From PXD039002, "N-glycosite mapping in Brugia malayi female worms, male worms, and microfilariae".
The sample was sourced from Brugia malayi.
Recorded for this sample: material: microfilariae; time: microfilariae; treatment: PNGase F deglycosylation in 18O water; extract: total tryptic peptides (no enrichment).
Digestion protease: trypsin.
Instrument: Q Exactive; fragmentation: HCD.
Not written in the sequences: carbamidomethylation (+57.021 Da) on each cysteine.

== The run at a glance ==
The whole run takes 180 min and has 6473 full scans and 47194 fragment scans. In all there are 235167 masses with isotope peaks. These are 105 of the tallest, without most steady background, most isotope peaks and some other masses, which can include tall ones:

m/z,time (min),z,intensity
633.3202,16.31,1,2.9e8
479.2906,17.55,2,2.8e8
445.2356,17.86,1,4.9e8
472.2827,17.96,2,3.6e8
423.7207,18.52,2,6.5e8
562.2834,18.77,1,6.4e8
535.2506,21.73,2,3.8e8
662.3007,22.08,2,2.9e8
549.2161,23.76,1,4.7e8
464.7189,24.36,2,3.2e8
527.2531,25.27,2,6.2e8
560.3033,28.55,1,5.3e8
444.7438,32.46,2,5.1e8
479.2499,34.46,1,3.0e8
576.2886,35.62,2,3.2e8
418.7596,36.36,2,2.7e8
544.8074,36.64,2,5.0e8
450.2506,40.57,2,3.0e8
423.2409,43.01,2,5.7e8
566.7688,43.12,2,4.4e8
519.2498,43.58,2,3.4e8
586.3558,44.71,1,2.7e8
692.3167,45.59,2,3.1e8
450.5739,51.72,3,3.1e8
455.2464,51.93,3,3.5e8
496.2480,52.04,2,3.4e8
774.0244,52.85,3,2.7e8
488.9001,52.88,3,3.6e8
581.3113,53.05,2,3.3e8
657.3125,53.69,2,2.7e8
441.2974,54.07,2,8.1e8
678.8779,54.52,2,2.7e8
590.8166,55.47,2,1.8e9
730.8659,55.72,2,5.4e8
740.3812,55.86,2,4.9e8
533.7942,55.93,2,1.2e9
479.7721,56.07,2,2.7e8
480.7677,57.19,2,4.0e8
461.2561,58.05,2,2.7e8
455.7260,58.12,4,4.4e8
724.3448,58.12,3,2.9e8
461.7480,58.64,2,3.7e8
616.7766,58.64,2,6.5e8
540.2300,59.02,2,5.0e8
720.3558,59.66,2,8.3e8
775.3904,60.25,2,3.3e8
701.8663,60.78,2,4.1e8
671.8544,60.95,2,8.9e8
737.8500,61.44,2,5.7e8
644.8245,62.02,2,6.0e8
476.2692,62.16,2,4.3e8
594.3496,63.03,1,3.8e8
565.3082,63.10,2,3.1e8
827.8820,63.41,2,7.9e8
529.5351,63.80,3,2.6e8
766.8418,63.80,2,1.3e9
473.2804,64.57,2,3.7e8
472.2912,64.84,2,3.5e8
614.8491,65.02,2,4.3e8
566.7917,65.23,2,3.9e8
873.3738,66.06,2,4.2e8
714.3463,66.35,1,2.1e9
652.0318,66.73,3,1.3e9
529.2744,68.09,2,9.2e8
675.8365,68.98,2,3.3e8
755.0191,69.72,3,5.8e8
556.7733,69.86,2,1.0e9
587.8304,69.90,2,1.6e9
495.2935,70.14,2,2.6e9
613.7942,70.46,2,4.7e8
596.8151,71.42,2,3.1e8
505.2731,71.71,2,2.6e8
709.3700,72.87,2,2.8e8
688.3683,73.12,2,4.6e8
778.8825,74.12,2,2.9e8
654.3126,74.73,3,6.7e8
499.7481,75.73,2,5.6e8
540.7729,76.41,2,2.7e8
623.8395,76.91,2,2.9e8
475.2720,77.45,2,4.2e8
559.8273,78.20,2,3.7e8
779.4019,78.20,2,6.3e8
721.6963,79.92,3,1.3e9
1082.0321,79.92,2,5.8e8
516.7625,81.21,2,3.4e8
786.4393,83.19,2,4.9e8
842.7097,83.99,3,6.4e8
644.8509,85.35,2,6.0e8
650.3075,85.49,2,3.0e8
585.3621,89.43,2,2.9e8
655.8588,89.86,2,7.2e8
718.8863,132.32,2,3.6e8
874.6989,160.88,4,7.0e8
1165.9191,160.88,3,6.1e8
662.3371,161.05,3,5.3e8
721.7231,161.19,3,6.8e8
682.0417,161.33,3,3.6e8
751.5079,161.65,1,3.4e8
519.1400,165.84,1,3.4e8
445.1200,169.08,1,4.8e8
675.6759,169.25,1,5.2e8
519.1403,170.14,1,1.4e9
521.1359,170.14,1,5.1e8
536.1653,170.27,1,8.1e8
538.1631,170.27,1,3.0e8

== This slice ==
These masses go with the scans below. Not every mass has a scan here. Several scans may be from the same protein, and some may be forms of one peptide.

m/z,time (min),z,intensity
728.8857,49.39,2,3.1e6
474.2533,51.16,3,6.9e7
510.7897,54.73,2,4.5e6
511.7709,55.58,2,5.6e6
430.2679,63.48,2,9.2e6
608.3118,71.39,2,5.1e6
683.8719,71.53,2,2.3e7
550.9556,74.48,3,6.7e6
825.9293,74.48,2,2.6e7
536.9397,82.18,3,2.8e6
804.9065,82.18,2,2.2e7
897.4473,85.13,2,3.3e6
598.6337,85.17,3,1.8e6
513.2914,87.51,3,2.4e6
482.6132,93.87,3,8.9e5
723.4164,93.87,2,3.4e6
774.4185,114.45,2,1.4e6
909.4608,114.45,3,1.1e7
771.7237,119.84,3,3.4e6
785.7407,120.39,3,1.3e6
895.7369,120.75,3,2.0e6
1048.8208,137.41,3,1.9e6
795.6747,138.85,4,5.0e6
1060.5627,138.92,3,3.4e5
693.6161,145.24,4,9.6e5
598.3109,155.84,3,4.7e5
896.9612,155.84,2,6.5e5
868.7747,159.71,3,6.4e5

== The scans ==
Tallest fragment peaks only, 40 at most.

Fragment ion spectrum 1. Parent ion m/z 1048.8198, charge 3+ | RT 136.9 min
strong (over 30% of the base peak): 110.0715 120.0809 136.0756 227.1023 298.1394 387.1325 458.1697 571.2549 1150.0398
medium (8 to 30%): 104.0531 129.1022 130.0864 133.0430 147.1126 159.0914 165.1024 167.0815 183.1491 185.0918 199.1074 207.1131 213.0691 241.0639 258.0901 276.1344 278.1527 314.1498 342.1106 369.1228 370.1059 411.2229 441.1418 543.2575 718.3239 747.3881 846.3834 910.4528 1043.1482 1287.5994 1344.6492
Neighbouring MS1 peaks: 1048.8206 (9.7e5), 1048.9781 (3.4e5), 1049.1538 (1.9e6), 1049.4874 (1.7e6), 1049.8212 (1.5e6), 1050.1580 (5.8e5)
Hits:
  CPEALFQPSFLGMESAGIHESTYNSIMK	fairly high, 90%
From: Actin 1, putative (Bm9237, A0A1P6C3D2)
Peak identities: {"104.0531": "imm. M", "110.0715": "imm. H", "120.0809": "imm. F", "129.1022": "y1-H2O", "130.0864": "y1-NH3", "133.0430": "a1", "136.0756": "imm. Y", "147.1126": "y1", "167.0815": "int. PS-H2O", "185.0918": "int. PS", "199.1074": "int. PE-CO", "227.1023": "int. PE", "258.0901": "b2", "276.1344": "int. FQ", "278.1527": "y2", "298.1394": "int. PEA", "369.1228": "b3-H2O", "387.1325": "b3", "411.2229": "int. PEAL", "458.1697": "b4", "543.2575": "a5", "571.2549": "b5", "718.3239": "b6", "846.3834": "b7", "1043.1482": "precursor-NH3+++", "1150.0398": "y21++", "1287.5994": "y23++"}

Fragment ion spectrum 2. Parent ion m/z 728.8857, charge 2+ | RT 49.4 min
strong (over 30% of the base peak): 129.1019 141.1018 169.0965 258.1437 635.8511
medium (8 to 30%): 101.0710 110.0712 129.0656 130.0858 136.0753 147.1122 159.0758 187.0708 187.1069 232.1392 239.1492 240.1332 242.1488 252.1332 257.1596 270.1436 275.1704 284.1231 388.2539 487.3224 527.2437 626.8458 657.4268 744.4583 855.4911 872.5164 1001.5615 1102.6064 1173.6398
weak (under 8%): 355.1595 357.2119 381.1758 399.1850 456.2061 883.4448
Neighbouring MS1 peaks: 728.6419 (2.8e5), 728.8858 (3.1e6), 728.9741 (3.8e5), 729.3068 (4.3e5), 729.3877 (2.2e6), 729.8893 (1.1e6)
Hits:
  DAPATEQSGLVIQK	high, 99%
From: Serine/threonine protein phosphatase 2A regulatory subunit (Bma-pptr-1, A0A7I4KMN3)
Peak identities: {"101.0710": "imm. Q", "129.1019": "y1-H2O", "130.0858": "y1-NH3", "141.1018": "int. AP-CO", "147.1122": "y1", "159.0758": "a2", "169.0965": "int. AP", "187.0708": "b2", "240.1332": "int. APA", "242.1488": "int. IQ", "252.1332": "int. PAT-H2O", "257.1596": "y2-H2O", "258.1437": "y2-NH3", "270.1436": "int. PAT", "275.1704": "y2", "284.1231": "b3", "355.1595": "b4", "357.2119": "int. SGLV", "388.2539": "y3", "399.1850": "int. PATE", "456.2061": "b5", "487.3224": "y4", "527.2437": "int. PATEQ", "626.8458": "y12-H2O++", "635.8511": "y12++", "657.4268": "y6", "744.4583": "y7", "855.4911": "y8-NH3", "872.5164": "y8", "1001.5615": "y9", "1102.6064": "y10", "1173.6398": "y11"}

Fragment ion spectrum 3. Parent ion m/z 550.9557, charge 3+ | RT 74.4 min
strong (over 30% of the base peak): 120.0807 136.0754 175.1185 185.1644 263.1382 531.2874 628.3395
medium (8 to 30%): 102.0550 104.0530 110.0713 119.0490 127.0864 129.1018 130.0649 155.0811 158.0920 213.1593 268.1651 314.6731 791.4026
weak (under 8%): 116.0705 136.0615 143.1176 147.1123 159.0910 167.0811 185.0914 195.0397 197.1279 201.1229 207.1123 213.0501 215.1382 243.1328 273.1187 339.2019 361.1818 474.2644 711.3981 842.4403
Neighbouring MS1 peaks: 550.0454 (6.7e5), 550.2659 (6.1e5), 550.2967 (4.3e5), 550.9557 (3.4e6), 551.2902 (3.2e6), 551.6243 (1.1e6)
Hits:
  IVLSGGTTMYPGIADR	fairly high, 90%
From: Actin 1, putative (Bm9237, A0A1P6C3D2)
Peak identities: {"104.0530": "imm. M", "127.0864": "int. PG-CO", "136.0754": "imm. Y", "155.0811": "int. PG", "158.0920": "y1-NH3", "175.1185": "y1", "185.1644": "a2", "201.1229": "int. LS", "213.1593": "b2", "268.1651": "int. PGI", "273.1187": "y2-NH3", "314.6731": "y6++", "339.2019": "int. PGIA", "361.1818": "y3", "474.2644": "y4", "531.2874": "y5", "628.3395": "y6", "711.3981": "b8-H2O", "791.4026": "y7", "842.4403": "b9-H2O"}

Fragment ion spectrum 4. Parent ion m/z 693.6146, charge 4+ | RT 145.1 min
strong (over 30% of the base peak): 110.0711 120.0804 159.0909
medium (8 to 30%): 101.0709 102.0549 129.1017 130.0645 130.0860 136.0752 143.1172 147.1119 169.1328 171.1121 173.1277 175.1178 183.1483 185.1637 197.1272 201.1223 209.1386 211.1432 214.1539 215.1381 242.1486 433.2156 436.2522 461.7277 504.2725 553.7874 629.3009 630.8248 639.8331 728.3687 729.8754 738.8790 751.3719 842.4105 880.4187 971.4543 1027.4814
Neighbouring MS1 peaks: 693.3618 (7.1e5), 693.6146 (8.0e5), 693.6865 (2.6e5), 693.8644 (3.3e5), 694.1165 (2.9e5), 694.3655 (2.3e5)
Hits:
  SGSHLFVHGIAATPTPLLEGLCEHVK via the M+1 peak	fairly high, 90%
From: Acetyl-CoA hydrolase/transferase C-terminal domain-containing protein (bma-acer-1.1, A0A0H5S8H0)
Peak identities: {"102.0549": "imm. E", "110.0711": "imm. H", "120.0804": "imm. F", "129.1017": "y1-H2O", "130.0860": "y1-NH3", "143.1172": "int. GI-CO", "147.1119": "y1", "171.1121": "int. GI", "183.1483": "int. PL-CO", "211.1432": "int. PL", "242.1486": "int. GIA", "433.2156": "b8++", "461.7277": "b9++", "553.7874": "b11++", "629.3009": "b6", "630.8248": "b13-H2O++", "639.8331": "b13++", "728.3687": "b7", "729.8754": "b15-H2O++", "738.8790": "b15++", "842.4105": "y7", "971.4543": "y8"}

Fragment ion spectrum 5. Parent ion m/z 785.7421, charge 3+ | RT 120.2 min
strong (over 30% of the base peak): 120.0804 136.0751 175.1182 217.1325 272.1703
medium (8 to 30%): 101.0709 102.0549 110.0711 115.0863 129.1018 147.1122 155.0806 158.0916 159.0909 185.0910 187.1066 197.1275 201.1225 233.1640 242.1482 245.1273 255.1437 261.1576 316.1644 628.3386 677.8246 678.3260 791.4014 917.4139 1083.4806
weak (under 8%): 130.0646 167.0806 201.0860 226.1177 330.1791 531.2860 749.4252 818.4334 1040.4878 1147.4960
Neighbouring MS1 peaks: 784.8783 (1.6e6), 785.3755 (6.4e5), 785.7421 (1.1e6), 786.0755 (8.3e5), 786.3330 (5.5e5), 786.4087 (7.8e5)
Relative to scan 3, the neutral mass is about 704.36 Da heavier. The peaks in common include scan 3's y1, y5, y6 and y7.
Hits:
  KDLYANIVLSGGTTMYPGIADR	low, 60%
  none of these	low, 40%
From: Actin 1, putative (Bm9237, A0A1P6C3D2), if the peptide is right
Peak identities: {"136.0751": "imm. Y", "158.0916": "y1-NH3", "175.1182": "y1", "226.1177": "b2-H2O", "242.1482": "int. GIA", "531.2860": "y5", "628.3386": "y6", "791.4014": "y7", "818.4334": "b7"}

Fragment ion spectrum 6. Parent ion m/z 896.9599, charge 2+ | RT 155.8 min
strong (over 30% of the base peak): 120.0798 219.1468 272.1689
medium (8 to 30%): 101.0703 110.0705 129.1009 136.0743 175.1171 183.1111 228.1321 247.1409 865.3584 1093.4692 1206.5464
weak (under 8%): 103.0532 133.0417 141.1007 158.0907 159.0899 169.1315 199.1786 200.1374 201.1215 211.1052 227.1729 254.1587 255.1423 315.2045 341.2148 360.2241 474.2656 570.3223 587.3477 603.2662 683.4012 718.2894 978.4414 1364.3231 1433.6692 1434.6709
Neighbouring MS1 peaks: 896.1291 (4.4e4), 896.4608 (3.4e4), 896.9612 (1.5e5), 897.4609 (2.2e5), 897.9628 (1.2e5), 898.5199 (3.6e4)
Hits:
  FVLNLLDLFDSEDPR	high, 99%
From: Serine/threonine protein phosphatase 2A regulatory subunit (Bma-pptr-1, A0A7I4KMN3)
Peak identities: {"120.0798": "imm. F", "158.0907": "y1-NH3", "175.1171": "y1", "199.1786": "int. LL-CO", "200.1374": "int. LN-CO", "219.1468": "a2", "227.1729": "int. LL", "228.1321": "int. LN", "247.1409": "b2", "254.1587": "y2-H2O", "255.1423": "y2-NH3", "272.1689": "y2", "341.2148": "int. LNL", "360.2241": "b3", "474.2656": "b4", "570.3223": "b5-NH3", "587.3477": "b5", "603.2662": "y5", "683.4012": "b6-NH3", "718.2894": "y6", "865.3584": "y7", "978.4414": "y8", "1093.4692": "y9", "1206.5464": "y10", "1433.6692": "y12", "1434.6709": "y12 13C"}

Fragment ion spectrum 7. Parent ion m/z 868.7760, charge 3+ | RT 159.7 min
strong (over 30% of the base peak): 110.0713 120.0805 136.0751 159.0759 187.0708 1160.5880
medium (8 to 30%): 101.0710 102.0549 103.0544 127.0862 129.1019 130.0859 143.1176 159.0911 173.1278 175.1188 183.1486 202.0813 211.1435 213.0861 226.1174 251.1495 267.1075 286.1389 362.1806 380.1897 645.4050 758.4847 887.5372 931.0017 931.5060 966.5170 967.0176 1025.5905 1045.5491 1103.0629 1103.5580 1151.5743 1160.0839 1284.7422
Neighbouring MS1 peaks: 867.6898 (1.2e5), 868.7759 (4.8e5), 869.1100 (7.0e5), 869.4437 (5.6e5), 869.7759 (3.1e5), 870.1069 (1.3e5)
Hits:
  DAVNDGTADFNSIFLHEIPLLFR	high, 99%
From: Acetyl-CoA hydrolase/transferase C-terminal domain-containing protein (bma-acer-1.1, A0A0H5S8H0)
Peak identities: {"102.0549": "imm. E", "110.0713": "imm. H", "120.0805": "imm. F", "159.0759": "a2", "175.1188": "y1", "183.1486": "int. IP-CO", "187.0708": "b2", "202.0813": "int. NS", "211.1435": "int. IP", "251.1495": "int. LH", "267.1075": "int. HE", "286.1389": "b3", "362.1806": "int. LHE-H2O", "380.1897": "int. LHE", "645.4050": "y5", "758.4847": "y6", "887.5372": "y7", "931.0017": "y15++", "931.5060": "y15++ 13C", "966.5170": "y16++", "967.0176": "y16++ 13C", "1045.5491": "y18++", "1103.0629": "y19++", "1103.5580": "y19++ 13C", "1151.5743": "y20-NH3++", "1160.0839": "y20++", "1160.5880": "y20++ 13C", "1284.7422": "y10"}

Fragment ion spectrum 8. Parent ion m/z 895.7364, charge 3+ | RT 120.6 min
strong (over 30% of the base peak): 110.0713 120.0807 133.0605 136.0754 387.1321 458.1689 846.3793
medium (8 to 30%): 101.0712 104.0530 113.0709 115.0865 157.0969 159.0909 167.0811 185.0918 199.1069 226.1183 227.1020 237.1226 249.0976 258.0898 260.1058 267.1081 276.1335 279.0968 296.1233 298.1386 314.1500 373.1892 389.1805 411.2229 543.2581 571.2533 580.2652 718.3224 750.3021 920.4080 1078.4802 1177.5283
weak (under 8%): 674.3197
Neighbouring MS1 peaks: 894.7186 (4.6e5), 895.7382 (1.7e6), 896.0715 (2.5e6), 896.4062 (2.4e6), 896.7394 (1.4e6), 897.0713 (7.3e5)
Relative to scan 1, the neutral mass is about 459.25 Da lighter. The peaks in common include scan 1's b2, b3, b4, b5, b6 and b7.
Hits:
  CPEALFQPSFLGMESAGIHESTYN	high, 99%
From: Actin 1, putative (Bm9237, A0A1P6C3D2)
Peak identities: {"101.0712": "imm. Q", "104.0530": "imm. M", "110.0713": "imm. H", "120.0807": "imm. F", "133.0605": "y1", "136.0754": "imm. Y", "157.0969": "int. PS-CO", "167.0811": "int. PS-H2O", "185.0918": "int. PS", "199.1069": "int. PE-CO", "226.1183": "int. QP", "227.1020": "int. PE", "249.0976": "int. HE-H2O", "258.0898": "b2", "267.1081": "int. HE", "276.1335": "int. FQ", "279.0968": "y2-NH3", "296.1233": "y2", "298.1386": "int. PEA", "387.1321": "b3", "411.2229": "int. PEAL", "458.1689": "b4", "543.2581": "a5", "571.2533": "b5", "718.3224": "b6", "750.3021": "y6", "846.3793": "b7", "920.4080": "y8", "1078.4802": "y10", "1177.5283": "b10"}

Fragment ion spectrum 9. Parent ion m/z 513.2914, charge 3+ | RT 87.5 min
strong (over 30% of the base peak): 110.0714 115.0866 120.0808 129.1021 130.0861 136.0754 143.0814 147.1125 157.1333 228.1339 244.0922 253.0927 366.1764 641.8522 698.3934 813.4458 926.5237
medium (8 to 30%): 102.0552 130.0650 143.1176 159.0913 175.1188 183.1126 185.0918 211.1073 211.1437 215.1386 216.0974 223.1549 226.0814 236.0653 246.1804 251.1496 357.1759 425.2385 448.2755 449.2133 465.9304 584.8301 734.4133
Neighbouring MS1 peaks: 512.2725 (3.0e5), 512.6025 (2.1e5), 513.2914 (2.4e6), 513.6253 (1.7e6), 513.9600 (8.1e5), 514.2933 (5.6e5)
Hits:
  AALNELIDHITTVK	high, 99%
From: Serine/threonine protein phosphatase 2A regulatory subunit (Bma-pptr-1, A0A7I4KMN3)
Peak identities: {"102.0552": "imm. E", "110.0714": "imm. H", "115.0866": "a2", "129.1021": "y1-H2O", "130.0861": "y1-NH3", "143.0814": "b2", "147.1125": "y1", "215.1386": "int. IT", "216.0974": "int. NE-CO", "223.1549": "int. HI-CO", "226.0814": "int. NE-H2O", "228.1339": "int. LN", "244.0922": "int. NE", "246.1804": "y2", "251.1496": "int. HI", "253.0927": "int. DH", "357.1759": "int. LNE", "366.1764": "int. IDH", "448.2755": "y4", "465.9304": "y12+++", "584.8301": "y10++", "641.8522": "y11++", "698.3934": "y12++", "813.4458": "y7", "926.5237": "y8"}

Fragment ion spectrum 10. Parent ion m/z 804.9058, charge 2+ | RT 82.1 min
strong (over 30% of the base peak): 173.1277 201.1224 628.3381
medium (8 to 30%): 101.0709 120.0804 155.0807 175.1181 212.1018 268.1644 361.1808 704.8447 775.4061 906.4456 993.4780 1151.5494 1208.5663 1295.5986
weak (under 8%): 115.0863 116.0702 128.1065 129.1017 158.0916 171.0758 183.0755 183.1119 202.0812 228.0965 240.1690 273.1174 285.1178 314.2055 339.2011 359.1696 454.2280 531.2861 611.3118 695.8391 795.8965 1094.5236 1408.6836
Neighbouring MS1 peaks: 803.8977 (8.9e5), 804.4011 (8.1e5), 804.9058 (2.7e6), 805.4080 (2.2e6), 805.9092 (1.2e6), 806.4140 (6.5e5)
Hits:
  TVLSGGTSMFPGIADR	high, 99%
From: a variant or close relative of Actin 1, putative (Bm9237, A0A1P6C3D2)
Peak identities: {"120.0804": "imm. F", "155.0807": "int. PG", "158.0916": "y1-NH3", "173.1277": "a2", "175.1181": "y1", "183.1119": "b2-H2O", "201.1224": "b2", "202.0812": "int. SGG", "268.1644": "int. PGI", "273.1174": "y2-NH3", "314.2055": "b3", "339.2011": "int. PGIA", "361.1808": "y3", "454.2280": "int. PGIAD", "531.2861": "y5", "611.3118": "y6-NH3", "628.3381": "y6", "695.8391": "y14-H2O++", "704.8447": "y14++", "775.4061": "y7", "795.8965": "precursor-H2O++", "906.4456": "y8", "993.4780": "y9", "1094.5236": "y10", "1151.5494": "y11", "1208.5663": "y12", "1295.5986": "y13", "1408.6836": "y14"}

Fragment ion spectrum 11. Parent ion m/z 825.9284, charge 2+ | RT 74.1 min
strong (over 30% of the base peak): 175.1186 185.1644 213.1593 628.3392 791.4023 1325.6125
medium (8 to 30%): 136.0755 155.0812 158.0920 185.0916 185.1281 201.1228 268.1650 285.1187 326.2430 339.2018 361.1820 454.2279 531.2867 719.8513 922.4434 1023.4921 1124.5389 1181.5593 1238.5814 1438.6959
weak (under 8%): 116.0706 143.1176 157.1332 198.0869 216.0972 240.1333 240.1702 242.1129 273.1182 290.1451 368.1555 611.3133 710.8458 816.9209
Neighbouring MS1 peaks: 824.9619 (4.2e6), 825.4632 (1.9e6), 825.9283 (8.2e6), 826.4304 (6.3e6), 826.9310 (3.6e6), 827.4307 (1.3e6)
The same neutral mass as scan 3, in a different charge state and at about the same time. The peaks in common include that scan's b2, y1, y3, y5, y6 and y7.
Hits:
  IVLSGGTTMYPGIADR	high, 99%
From: Actin 1, putative (Bm9237, A0A1P6C3D2)
Peak identities: {"136.0755": "imm. Y", "155.0812": "int. PG", "157.1332": "int. IA-CO", "158.0920": "y1-NH3", "175.1186": "y1", "185.1281": "int. IA", "185.1644": "a2", "198.0869": "int. GGT-H2O", "201.1228": "int. LS", "213.1593": "b2", "216.0972": "int. GGT", "268.1650": "int. PGI", "273.1182": "y2-NH3", "290.1451": "y2", "326.2430": "b3", "339.2018": "int. PGIA", "361.1820": "y3", "454.2279": "int. PGIAD", "531.2867": "y5", "611.3133": "y6-NH3", "628.3392": "y6", "710.8458": "y14-H2O++", "719.8513": "y14++", "791.4023": "y7", "816.9209": "precursor-H2O++", "922.4434": "y8", "1023.4921": "y9", "1124.5389": "y10", "1181.5593": "y11", "1238.5814": "y12", "1325.6125": "y13", "1438.6959": "y14"}

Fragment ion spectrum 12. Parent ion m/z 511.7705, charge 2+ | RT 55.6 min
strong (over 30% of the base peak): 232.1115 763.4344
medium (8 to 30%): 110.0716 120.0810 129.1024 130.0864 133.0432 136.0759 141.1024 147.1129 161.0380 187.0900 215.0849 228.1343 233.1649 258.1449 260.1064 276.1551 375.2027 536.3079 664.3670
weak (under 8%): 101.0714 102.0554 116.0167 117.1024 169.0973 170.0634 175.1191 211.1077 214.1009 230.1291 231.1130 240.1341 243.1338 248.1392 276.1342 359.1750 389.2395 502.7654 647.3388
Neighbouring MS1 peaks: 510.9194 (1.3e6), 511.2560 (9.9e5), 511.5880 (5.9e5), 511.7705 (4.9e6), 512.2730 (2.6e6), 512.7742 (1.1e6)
Hits:
  CVVQFIEK	low, 50%
  CVVQFLEK	low, 50%
From: Serine/threonine protein phosphatase 2A regulatory subunit (Bma-pptr-1, A0A7I4KMN3)
Peak identities (first sequence): {"101.0714": "imm. Q", "102.0554": "imm. E", "120.0810": "imm. F", "129.1024": "y1-H2O", "130.0864": "y1-NH3", "133.0432": "a1", "147.1129": "y1", "228.1343": "int. VQ", "232.1115": "a2", "243.1338": "int. IE", "248.1392": "int. QF-CO", "258.1449": "y2-H2O", "260.1064": "b2", "276.1342": "int. QF", "276.1551": "y2", "359.1750": "b3", "375.2027": "int. VQF", "389.2395": "y3", "502.7654": "precursor-H2O++", "536.3079": "y4", "647.3388": "y5-NH3", "664.3670": "y5", "763.4344": "y6"}

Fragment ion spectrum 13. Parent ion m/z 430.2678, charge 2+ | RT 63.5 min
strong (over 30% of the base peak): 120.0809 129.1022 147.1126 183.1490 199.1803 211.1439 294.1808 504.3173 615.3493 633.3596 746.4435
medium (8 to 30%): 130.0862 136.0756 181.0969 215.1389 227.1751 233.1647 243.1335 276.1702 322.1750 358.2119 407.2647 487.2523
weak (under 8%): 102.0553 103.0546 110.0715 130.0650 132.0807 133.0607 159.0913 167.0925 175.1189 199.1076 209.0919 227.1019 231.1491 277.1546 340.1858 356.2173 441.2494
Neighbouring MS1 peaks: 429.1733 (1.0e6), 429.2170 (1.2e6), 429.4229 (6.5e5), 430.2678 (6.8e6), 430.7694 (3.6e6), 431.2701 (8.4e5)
Hits:
  IIEPLFK	high, 99%
From: Serine/threonine protein phosphatase 2A regulatory subunit (Bma-pptr-1, A0A7I4KMN3)
Peak identities: {"102.0553": "imm. E", "120.0809": "imm. F", "129.1022": "y1-H2O", "130.0862": "y1-NH3", "147.1126": "y1", "183.1490": "int. PL-CO", "199.1076": "int. EP-CO", "199.1803": "a2", "209.0919": "int. EP-H2O", "211.1439": "int. PL", "215.1389": "int. IE-CO", "227.1019": "int. EP", "227.1751": "b2", "243.1335": "int. IE", "276.1702": "y2-H2O", "277.1546": "y2-NH3", "294.1808": "y2", "322.1750": "int. IEP-H2O", "340.1858": "int. IEP", "356.2173": "b3", "358.2119": "int. PLF", "407.2647": "y3", "487.2523": "int. EPLF", "504.3173": "y4", "615.3493": "y5-H2O", "633.3596": "y5", "746.4435": "y6"}

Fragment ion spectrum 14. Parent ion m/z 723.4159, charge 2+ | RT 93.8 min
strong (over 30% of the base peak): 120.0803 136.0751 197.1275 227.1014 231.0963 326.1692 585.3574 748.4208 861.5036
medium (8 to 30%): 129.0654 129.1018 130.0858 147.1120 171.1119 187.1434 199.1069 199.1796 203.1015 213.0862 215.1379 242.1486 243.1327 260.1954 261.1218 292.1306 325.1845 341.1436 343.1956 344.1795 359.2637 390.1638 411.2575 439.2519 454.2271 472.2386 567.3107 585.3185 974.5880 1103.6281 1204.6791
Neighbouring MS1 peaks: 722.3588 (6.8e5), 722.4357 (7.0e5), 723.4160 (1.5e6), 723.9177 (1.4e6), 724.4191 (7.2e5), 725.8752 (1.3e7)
Hits:
  GAITELIYPEVIK	high, 99%
From: Serine/threonine protein phosphatase 2A regulatory subunit (Bma-pptr-1, A0A7I4KMN3)
Peak identities: {"129.0654": "b2", "129.1018": "y1-H2O", "130.0858": "y1-NH3", "136.0751": "imm. Y", "147.1120": "y1", "187.1434": "int. IT-CO", "197.1275": "int. IT-H2O", "199.1069": "int. PE-CO", "203.1015": "int. TE-CO", "213.0862": "int. TE-H2O", "215.1379": "int. IT", "227.1014": "int. PE", "231.0963": "int. TE", "242.1486": "b3", "243.1327": "int. EL", "260.1954": "y2", "261.1218": "int. YP", "325.1845": "b4-H2O", "326.1692": "int. PEV", "343.1956": "b4", "344.1795": "int. ITE", "359.2637": "y3", "390.1638": "int. YPE", "439.2519": "int. PEVI", "454.2271": "b5-H2O", "472.2386": "b5", "567.3107": "b6-H2O", "585.3185": "b6", "585.3574": "y5", "748.4208": "y6", "861.5036": "y7", "974.5880": "y8", "1103.6281": "y9", "1204.6791": "y10"}

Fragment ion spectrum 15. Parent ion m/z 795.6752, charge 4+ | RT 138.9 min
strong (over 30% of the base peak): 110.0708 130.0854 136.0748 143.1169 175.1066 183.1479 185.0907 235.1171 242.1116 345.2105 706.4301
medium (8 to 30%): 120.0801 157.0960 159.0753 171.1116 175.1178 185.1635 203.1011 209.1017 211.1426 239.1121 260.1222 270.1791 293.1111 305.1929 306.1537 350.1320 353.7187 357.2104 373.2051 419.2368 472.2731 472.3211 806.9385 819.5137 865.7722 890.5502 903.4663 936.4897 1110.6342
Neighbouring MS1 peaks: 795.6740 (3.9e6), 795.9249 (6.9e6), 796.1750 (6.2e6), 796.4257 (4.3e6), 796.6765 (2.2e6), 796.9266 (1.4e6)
Hits:
  TTGIVLDTGDGVTHTVPIYEGYALPHAILR	fairly high, 90%
From: a variant or close relative of Actin 1, putative (Bm9237, A0A1P6C3D2)
Peak identities: {"110.0708": "imm. H", "136.0748": "imm. Y", "143.1169": "int. GI-CO", "157.0960": "int. GV", "159.0753": "int. TG", "171.1116": "int. GI", "175.1066": "a2", "175.1178": "y1", "183.1479": "int. PI-CO", "185.0907": "b2-H2O", "203.1011": "b2", "209.1017": "int. HA", "211.1426": "int. PI", "235.1171": "int. PH", "239.1121": "int. TH", "242.1116": "b3-H2O", "260.1222": "b3", "270.1791": "int. GIV", "293.1111": "int. YE", "305.1929": "y5++", "306.1537": "int. PHA", "345.2105": "a4", "350.1320": "int. YEG", "353.7187": "y6++", "373.2051": "b4", "419.2368": "int. ALPH", "472.2731": "b5", "472.3211": "y4", "706.4301": "y6", "806.9385": "y14++", "819.5137": "y7", "865.7722": "y24+++", "890.5502": "y8", "936.4897": "y26+++", "1110.6342": "y10"}

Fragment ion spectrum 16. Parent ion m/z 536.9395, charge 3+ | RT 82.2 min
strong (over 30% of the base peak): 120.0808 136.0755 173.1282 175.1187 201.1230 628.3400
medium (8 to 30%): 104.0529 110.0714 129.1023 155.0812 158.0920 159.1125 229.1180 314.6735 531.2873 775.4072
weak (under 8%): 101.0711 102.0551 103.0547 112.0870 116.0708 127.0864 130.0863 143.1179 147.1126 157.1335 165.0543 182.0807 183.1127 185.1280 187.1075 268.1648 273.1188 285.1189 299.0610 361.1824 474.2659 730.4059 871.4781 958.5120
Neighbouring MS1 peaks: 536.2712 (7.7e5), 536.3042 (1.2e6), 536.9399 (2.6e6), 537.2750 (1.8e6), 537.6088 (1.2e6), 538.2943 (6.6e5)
The same neutral mass as scan 10, at another charge and at about the same time. The peaks in common include that scan's b2, y1, y3, y5, y6 and y7.
Hits:
  TVLSGGTSMFPGIADR	fairly high, 90%
From: a variant or close relative of Actin 1, putative (Bm9237, A0A1P6C3D2)
Peak identities: {"104.0529": "imm. M", "112.0870": "imm. R-NH3", "120.0808": "imm. F", "127.0864": "int. PG-CO", "155.0812": "int. PG", "157.1335": "int. IA-CO", "158.0920": "y1-NH3", "173.1282": "a2", "175.1187": "y1", "183.1127": "b2-H2O", "185.1280": "int. IA", "201.1230": "b2", "268.1648": "int. PGI", "273.1188": "y2-NH3", "314.6735": "y6++", "361.1824": "y3", "474.2659": "y4", "531.2873": "y5", "628.3400": "y6", "775.4072": "y7"}

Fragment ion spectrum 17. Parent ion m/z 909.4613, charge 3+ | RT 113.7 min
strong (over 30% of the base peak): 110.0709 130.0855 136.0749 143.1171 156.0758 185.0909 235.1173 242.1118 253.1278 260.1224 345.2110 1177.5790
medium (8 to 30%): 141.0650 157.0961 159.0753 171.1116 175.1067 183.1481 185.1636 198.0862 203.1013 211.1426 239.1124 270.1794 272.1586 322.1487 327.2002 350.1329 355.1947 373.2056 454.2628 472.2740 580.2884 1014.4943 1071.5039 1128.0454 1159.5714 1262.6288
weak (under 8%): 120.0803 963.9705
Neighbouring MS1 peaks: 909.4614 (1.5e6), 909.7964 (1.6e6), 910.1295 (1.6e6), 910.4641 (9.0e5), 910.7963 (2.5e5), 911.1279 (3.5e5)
Compared with scan 15, the neutral mass is about 453.31 Da lighter. The peaks in common include scan 15's b2, b3, b4 and b5. Shifted by that mass, divided by the ion's charge: scan 15's y6 to 253.1278 (y2 here), y14++ to 580.2884 (y10++ here).
Hits:
  TTGIVLDTGDGVTHTVPIYEGYALPH	fairly high, 90%
From: a variant or close relative of Actin 1, putative (Bm9237, A0A1P6C3D2)
Peak identities: {"110.0709": "imm. H", "136.0749": "imm. Y", "141.0650": "int. TG-H2O", "143.1171": "int. GI-CO", "156.0758": "y1", "157.0961": "int. GV", "159.0753": "int. TG", "171.1116": "int. GI", "175.1067": "a2", "183.1481": "int. PI-CO", "185.0909": "b2-H2O", "203.1013": "b2", "211.1426": "int. PI", "235.1173": "y2-H2O", "239.1124": "int. TH", "242.1118": "b3-H2O", "253.1278": "y2", "260.1224": "b3", "270.1794": "int. GIV", "272.1586": "int. TGI", "345.2110": "a4", "350.1329": "int. YEG", "355.1947": "b4-H2O", "373.2056": "b4", "454.2628": "b5-H2O", "472.2740": "b5", "580.2884": "y10++", "1071.5039": "y20++", "1128.0454": "y21++", "1159.5714": "y10", "1177.5790": "y22++", "1262.6288": "y24++"}

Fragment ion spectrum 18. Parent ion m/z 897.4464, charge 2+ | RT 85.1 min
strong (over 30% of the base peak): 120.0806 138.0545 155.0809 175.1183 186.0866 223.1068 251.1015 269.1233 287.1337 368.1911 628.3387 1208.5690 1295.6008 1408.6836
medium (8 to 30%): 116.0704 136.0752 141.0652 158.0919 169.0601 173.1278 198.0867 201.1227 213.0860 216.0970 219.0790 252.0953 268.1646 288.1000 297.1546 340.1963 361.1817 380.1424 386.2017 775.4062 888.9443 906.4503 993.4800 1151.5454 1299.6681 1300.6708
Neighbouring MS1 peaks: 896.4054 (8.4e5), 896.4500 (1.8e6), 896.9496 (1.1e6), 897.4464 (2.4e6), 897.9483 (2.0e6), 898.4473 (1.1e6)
Against scan 10, this peptide measures about 185.08 Da heavier. The peaks in common include that scan's y6, y7, y8, y9, y11, y12, y13 and y14. Moved by the same mass: scan 10's b2 to 386.2017 (b4 here).
Hits:
  ANTVLSGGTSMFPGIADR	high, 99%
From: a variant or close relative of Actin 1, putative (Bm9237, A0A1P6C3D2)
Peak identities: {"120.0806": "imm. F", "155.0809": "int. PG", "158.0919": "a2", "169.0601": "b2-NH3", "173.1278": "int. TV-CO", "175.1183": "y1", "186.0866": "b2", "198.0867": "int. NT-H2O", "201.1227": "int. TV", "216.0970": "int. NT", "219.0790": "int. SM", "268.1646": "int. PGI", "269.1233": "b3-H2O", "287.1337": "b3", "361.1817": "y3", "368.1911": "b4-H2O", "386.2017": "b4", "628.3387": "y6", "775.4062": "y7", "906.4503": "y8", "993.4800": "y9", "1151.5454": "y11", "1208.5690": "y12", "1295.6008": "y13", "1408.6836": "y14"}

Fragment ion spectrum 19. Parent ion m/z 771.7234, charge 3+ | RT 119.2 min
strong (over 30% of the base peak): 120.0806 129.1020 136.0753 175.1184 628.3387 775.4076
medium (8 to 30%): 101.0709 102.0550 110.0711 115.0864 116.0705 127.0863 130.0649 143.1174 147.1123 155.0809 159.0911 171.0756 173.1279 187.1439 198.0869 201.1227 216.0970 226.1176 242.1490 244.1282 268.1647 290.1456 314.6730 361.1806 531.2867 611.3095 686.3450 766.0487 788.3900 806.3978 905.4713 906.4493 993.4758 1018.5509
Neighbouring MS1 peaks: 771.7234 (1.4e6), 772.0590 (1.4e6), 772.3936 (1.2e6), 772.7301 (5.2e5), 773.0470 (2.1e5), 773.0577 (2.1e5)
Compared with scan 18, the neutral mass is about 519.27 Da heavier. The peaks in common include scan 18's y1, y3, y6, y7, y8 and y9. Moved by the same mass: scan 18's b3 to 806.3978 (b7 here), b4 to 905.4713 (b8 here).
Hits:
  KDLYANTVLSGGTSMFPGIADR	high, 99%
From: a variant or close relative of Actin 1, putative (Bm9237, A0A1P6C3D2)
Peak identities: {"120.0806": "imm. F", "127.0863": "int. PG-CO", "136.0753": "imm. Y", "155.0809": "int. PG", "173.1279": "int. TV-CO", "175.1184": "y1", "198.0869": "int. NT-H2O", "201.1227": "int. TV", "216.0970": "int. NT", "226.1176": "b2-H2O", "242.1490": "int. GIA", "244.1282": "b2", "268.1647": "int. PGI", "290.1456": "y2", "314.6730": "y6++", "361.1806": "y3", "531.2867": "y5", "611.3095": "y6-NH3", "628.3387": "y6", "766.0487": "precursor-NH3+++", "775.4076": "y7", "788.3900": "b7-H2O", "806.3978": "b7", "905.4713": "b8", "906.4493": "y8", "993.4758": "y9", "1018.5509": "b9"}

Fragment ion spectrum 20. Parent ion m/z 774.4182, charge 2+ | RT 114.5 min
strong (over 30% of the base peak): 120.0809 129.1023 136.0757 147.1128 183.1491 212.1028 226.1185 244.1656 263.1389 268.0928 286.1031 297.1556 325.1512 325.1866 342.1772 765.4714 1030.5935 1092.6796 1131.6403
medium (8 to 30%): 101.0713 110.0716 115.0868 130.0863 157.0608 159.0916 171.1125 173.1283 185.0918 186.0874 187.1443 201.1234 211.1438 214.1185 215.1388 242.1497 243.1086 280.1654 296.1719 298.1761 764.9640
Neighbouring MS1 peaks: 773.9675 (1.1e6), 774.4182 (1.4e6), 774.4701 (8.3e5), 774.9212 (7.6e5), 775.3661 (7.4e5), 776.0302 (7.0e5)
Hits:
  DSTLTPQVFDALLK	low, 60%
  none of these	low, 40%
From: Serine/threonine protein phosphatase 2A regulatory subunit (Bma-pptr-1, A0A7I4KMN3), if the peptide is right
Peak identities: {"101.0713": "imm. Q", "120.0809": "imm. F", "129.1023": "y1-H2O", "130.0863": "y1-NH3", "147.1128": "y1", "286.1031": "b3-H2O", "325.1866": "int. PQV", "1030.5935": "y9", "1131.6403": "y10"}

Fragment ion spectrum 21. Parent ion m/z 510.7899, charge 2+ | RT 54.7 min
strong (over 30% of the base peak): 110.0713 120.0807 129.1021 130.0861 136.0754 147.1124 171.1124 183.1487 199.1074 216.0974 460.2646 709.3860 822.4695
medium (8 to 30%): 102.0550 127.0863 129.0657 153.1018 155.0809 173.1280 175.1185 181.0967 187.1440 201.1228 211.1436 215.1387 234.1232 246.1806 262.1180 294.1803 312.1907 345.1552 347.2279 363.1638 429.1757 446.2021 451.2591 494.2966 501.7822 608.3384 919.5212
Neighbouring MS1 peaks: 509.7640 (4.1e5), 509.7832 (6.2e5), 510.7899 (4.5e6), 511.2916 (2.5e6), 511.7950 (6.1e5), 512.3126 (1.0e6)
Hits:
  TPLTNFTVK	high, 99%
From: Serine/threonine protein phosphatase 2A regulatory subunit (Bma-pptr-1, A0A7I4KMN3)
Peak identities: {"120.0807": "imm. F", "129.1021": "y1-H2O", "130.0861": "y1-NH3", "147.1124": "y1", "171.1124": "a2", "173.1280": "int. TV-CO", "181.0967": "b2-H2O", "183.1487": "int. PL-CO", "187.1440": "int. LT-CO", "199.1074": "b2", "201.1228": "int. TV", "211.1436": "int. PL", "215.1387": "int. LT", "216.0974": "int. TN", "234.1232": "int. NF-CO", "246.1806": "y2", "262.1180": "int. NF", "294.1803": "b3-H2O", "312.1907": "b3", "345.1552": "int. TNF-H2O", "347.2279": "y3", "363.1638": "int. TNF", "451.2591": "y8-H2O++", "460.2646": "y8++", "494.2966": "y4", "501.7822": "precursor-H2O++", "608.3384": "y5", "709.3860": "y6", "822.4695": "y7", "919.5212": "y8"}

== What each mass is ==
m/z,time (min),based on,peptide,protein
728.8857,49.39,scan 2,DAPATEQSGLVIQK,Bma-pptr-1
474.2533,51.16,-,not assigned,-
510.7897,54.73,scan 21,TPLTNFTVK,Bma-pptr-1
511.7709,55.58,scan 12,CVVQFIEK (I or L uncertain),Bma-pptr-1
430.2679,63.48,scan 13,IIEPLFK,Bma-pptr-1
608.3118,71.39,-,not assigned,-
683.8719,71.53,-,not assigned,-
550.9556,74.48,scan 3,IVLSGGTTMYPGIADR,"Actin 1, putative (A0A1P6C3D2)"
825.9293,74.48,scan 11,IVLSGGTTMYPGIADR,"Actin 1, putative (A0A1P6C3D2)"
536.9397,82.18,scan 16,TVLSGGTSMFPGIADR,"a variant or close relative of Actin 1, putative (A0A1P6C3D2)"
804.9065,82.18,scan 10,TVLSGGTSMFPGIADR,"a variant or close relative of Actin 1, putative (A0A1P6C3D2)"
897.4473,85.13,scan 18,ANTVLSGGTSMFPGIADR,"a variant or close relative of Actin 1, putative (A0A1P6C3D2)"
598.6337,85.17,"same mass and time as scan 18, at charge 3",ANTVLSGGTSMFPGIADR,"a variant or close relative of Actin 1, putative (A0A1P6C3D2)"
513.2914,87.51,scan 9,AALNELIDHITTVK,Bma-pptr-1
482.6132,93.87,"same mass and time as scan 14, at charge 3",GAITELIYPEVIK,Bma-pptr-1
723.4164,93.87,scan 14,GAITELIYPEVIK,Bma-pptr-1
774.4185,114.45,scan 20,DSTLTPQVFDALLK (uncertain),"Bma-pptr-1, if the peptide is right"
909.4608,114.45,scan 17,TTGIVLDTGDGVTHTVPIYEGYALPH,"a variant or close relative of Actin 1, putative (A0A1P6C3D2)"
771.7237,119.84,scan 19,KDLYANTVLSGGTSMFPGIADR,"a variant or close relative of Actin 1, putative (A0A1P6C3D2)"
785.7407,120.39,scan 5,KDLYANIVLSGGTTMYPGIADR (uncertain),"Actin 1, putative (A0A1P6C3D2), if the peptide is right"
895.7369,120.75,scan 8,CPEALFQPSFLGMESAGIHESTYN,"Actin 1, putative (A0A1P6C3D2)"
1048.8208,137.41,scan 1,CPEALFQPSFLGMESAGIHESTYNSIMK,"Actin 1, putative (A0A1P6C3D2)"
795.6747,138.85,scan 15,TTGIVLDTGDGVTHTVPIYEGYALPHAILR,"a variant or close relative of Actin 1, putative (A0A1P6C3D2)"
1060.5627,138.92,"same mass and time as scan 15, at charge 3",TTGIVLDTGDGVTHTVPIYEGYALPHAILR,"a variant or close relative of Actin 1, putative (A0A1P6C3D2)"
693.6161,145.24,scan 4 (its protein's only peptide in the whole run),SGSHLFVHGIAATPTPLLEGLCEHVK via the M+1 peak,bma-acer-1.1 (rests on one peptide)
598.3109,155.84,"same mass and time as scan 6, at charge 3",FVLNLLDLFDSEDPR,Bma-pptr-1
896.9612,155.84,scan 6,FVLNLLDLFDSEDPR,Bma-pptr-1
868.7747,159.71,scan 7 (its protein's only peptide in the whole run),DAVNDGTADFNSIFLHEIPLLFR,bma-acer-1.1 (rests on one peptide)

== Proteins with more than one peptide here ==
- Scans 1, 3, 8, 10, 11, 15, 16, 17, 18 and 19: 8 peptides of Actin 1, putative (Bm9237, A0A1P6C3D2) or of its close relatives. Scan 5 may belong here too.
- Scans 2, 6, 9, 12, 13, 14 and 21: 7 peptides of Serine/threonine protein phosphatase 2A regulatory subunit (Bma-pptr-1, A0A7I4KMN3). These scans cover residues 77-90, 115-141, 204-218, 311-318, 364-370 and 495-503 of its 541 residues. Scan 20 may belong here too.
- Scans 4 and 7: 2 peptides of Acetyl-CoA hydrolase/transferase C-terminal domain-containing protein (bma-acer-1.1, A0A0H5S8H0). These scans cover residues 63-88 and 130-152 of its 481 residues.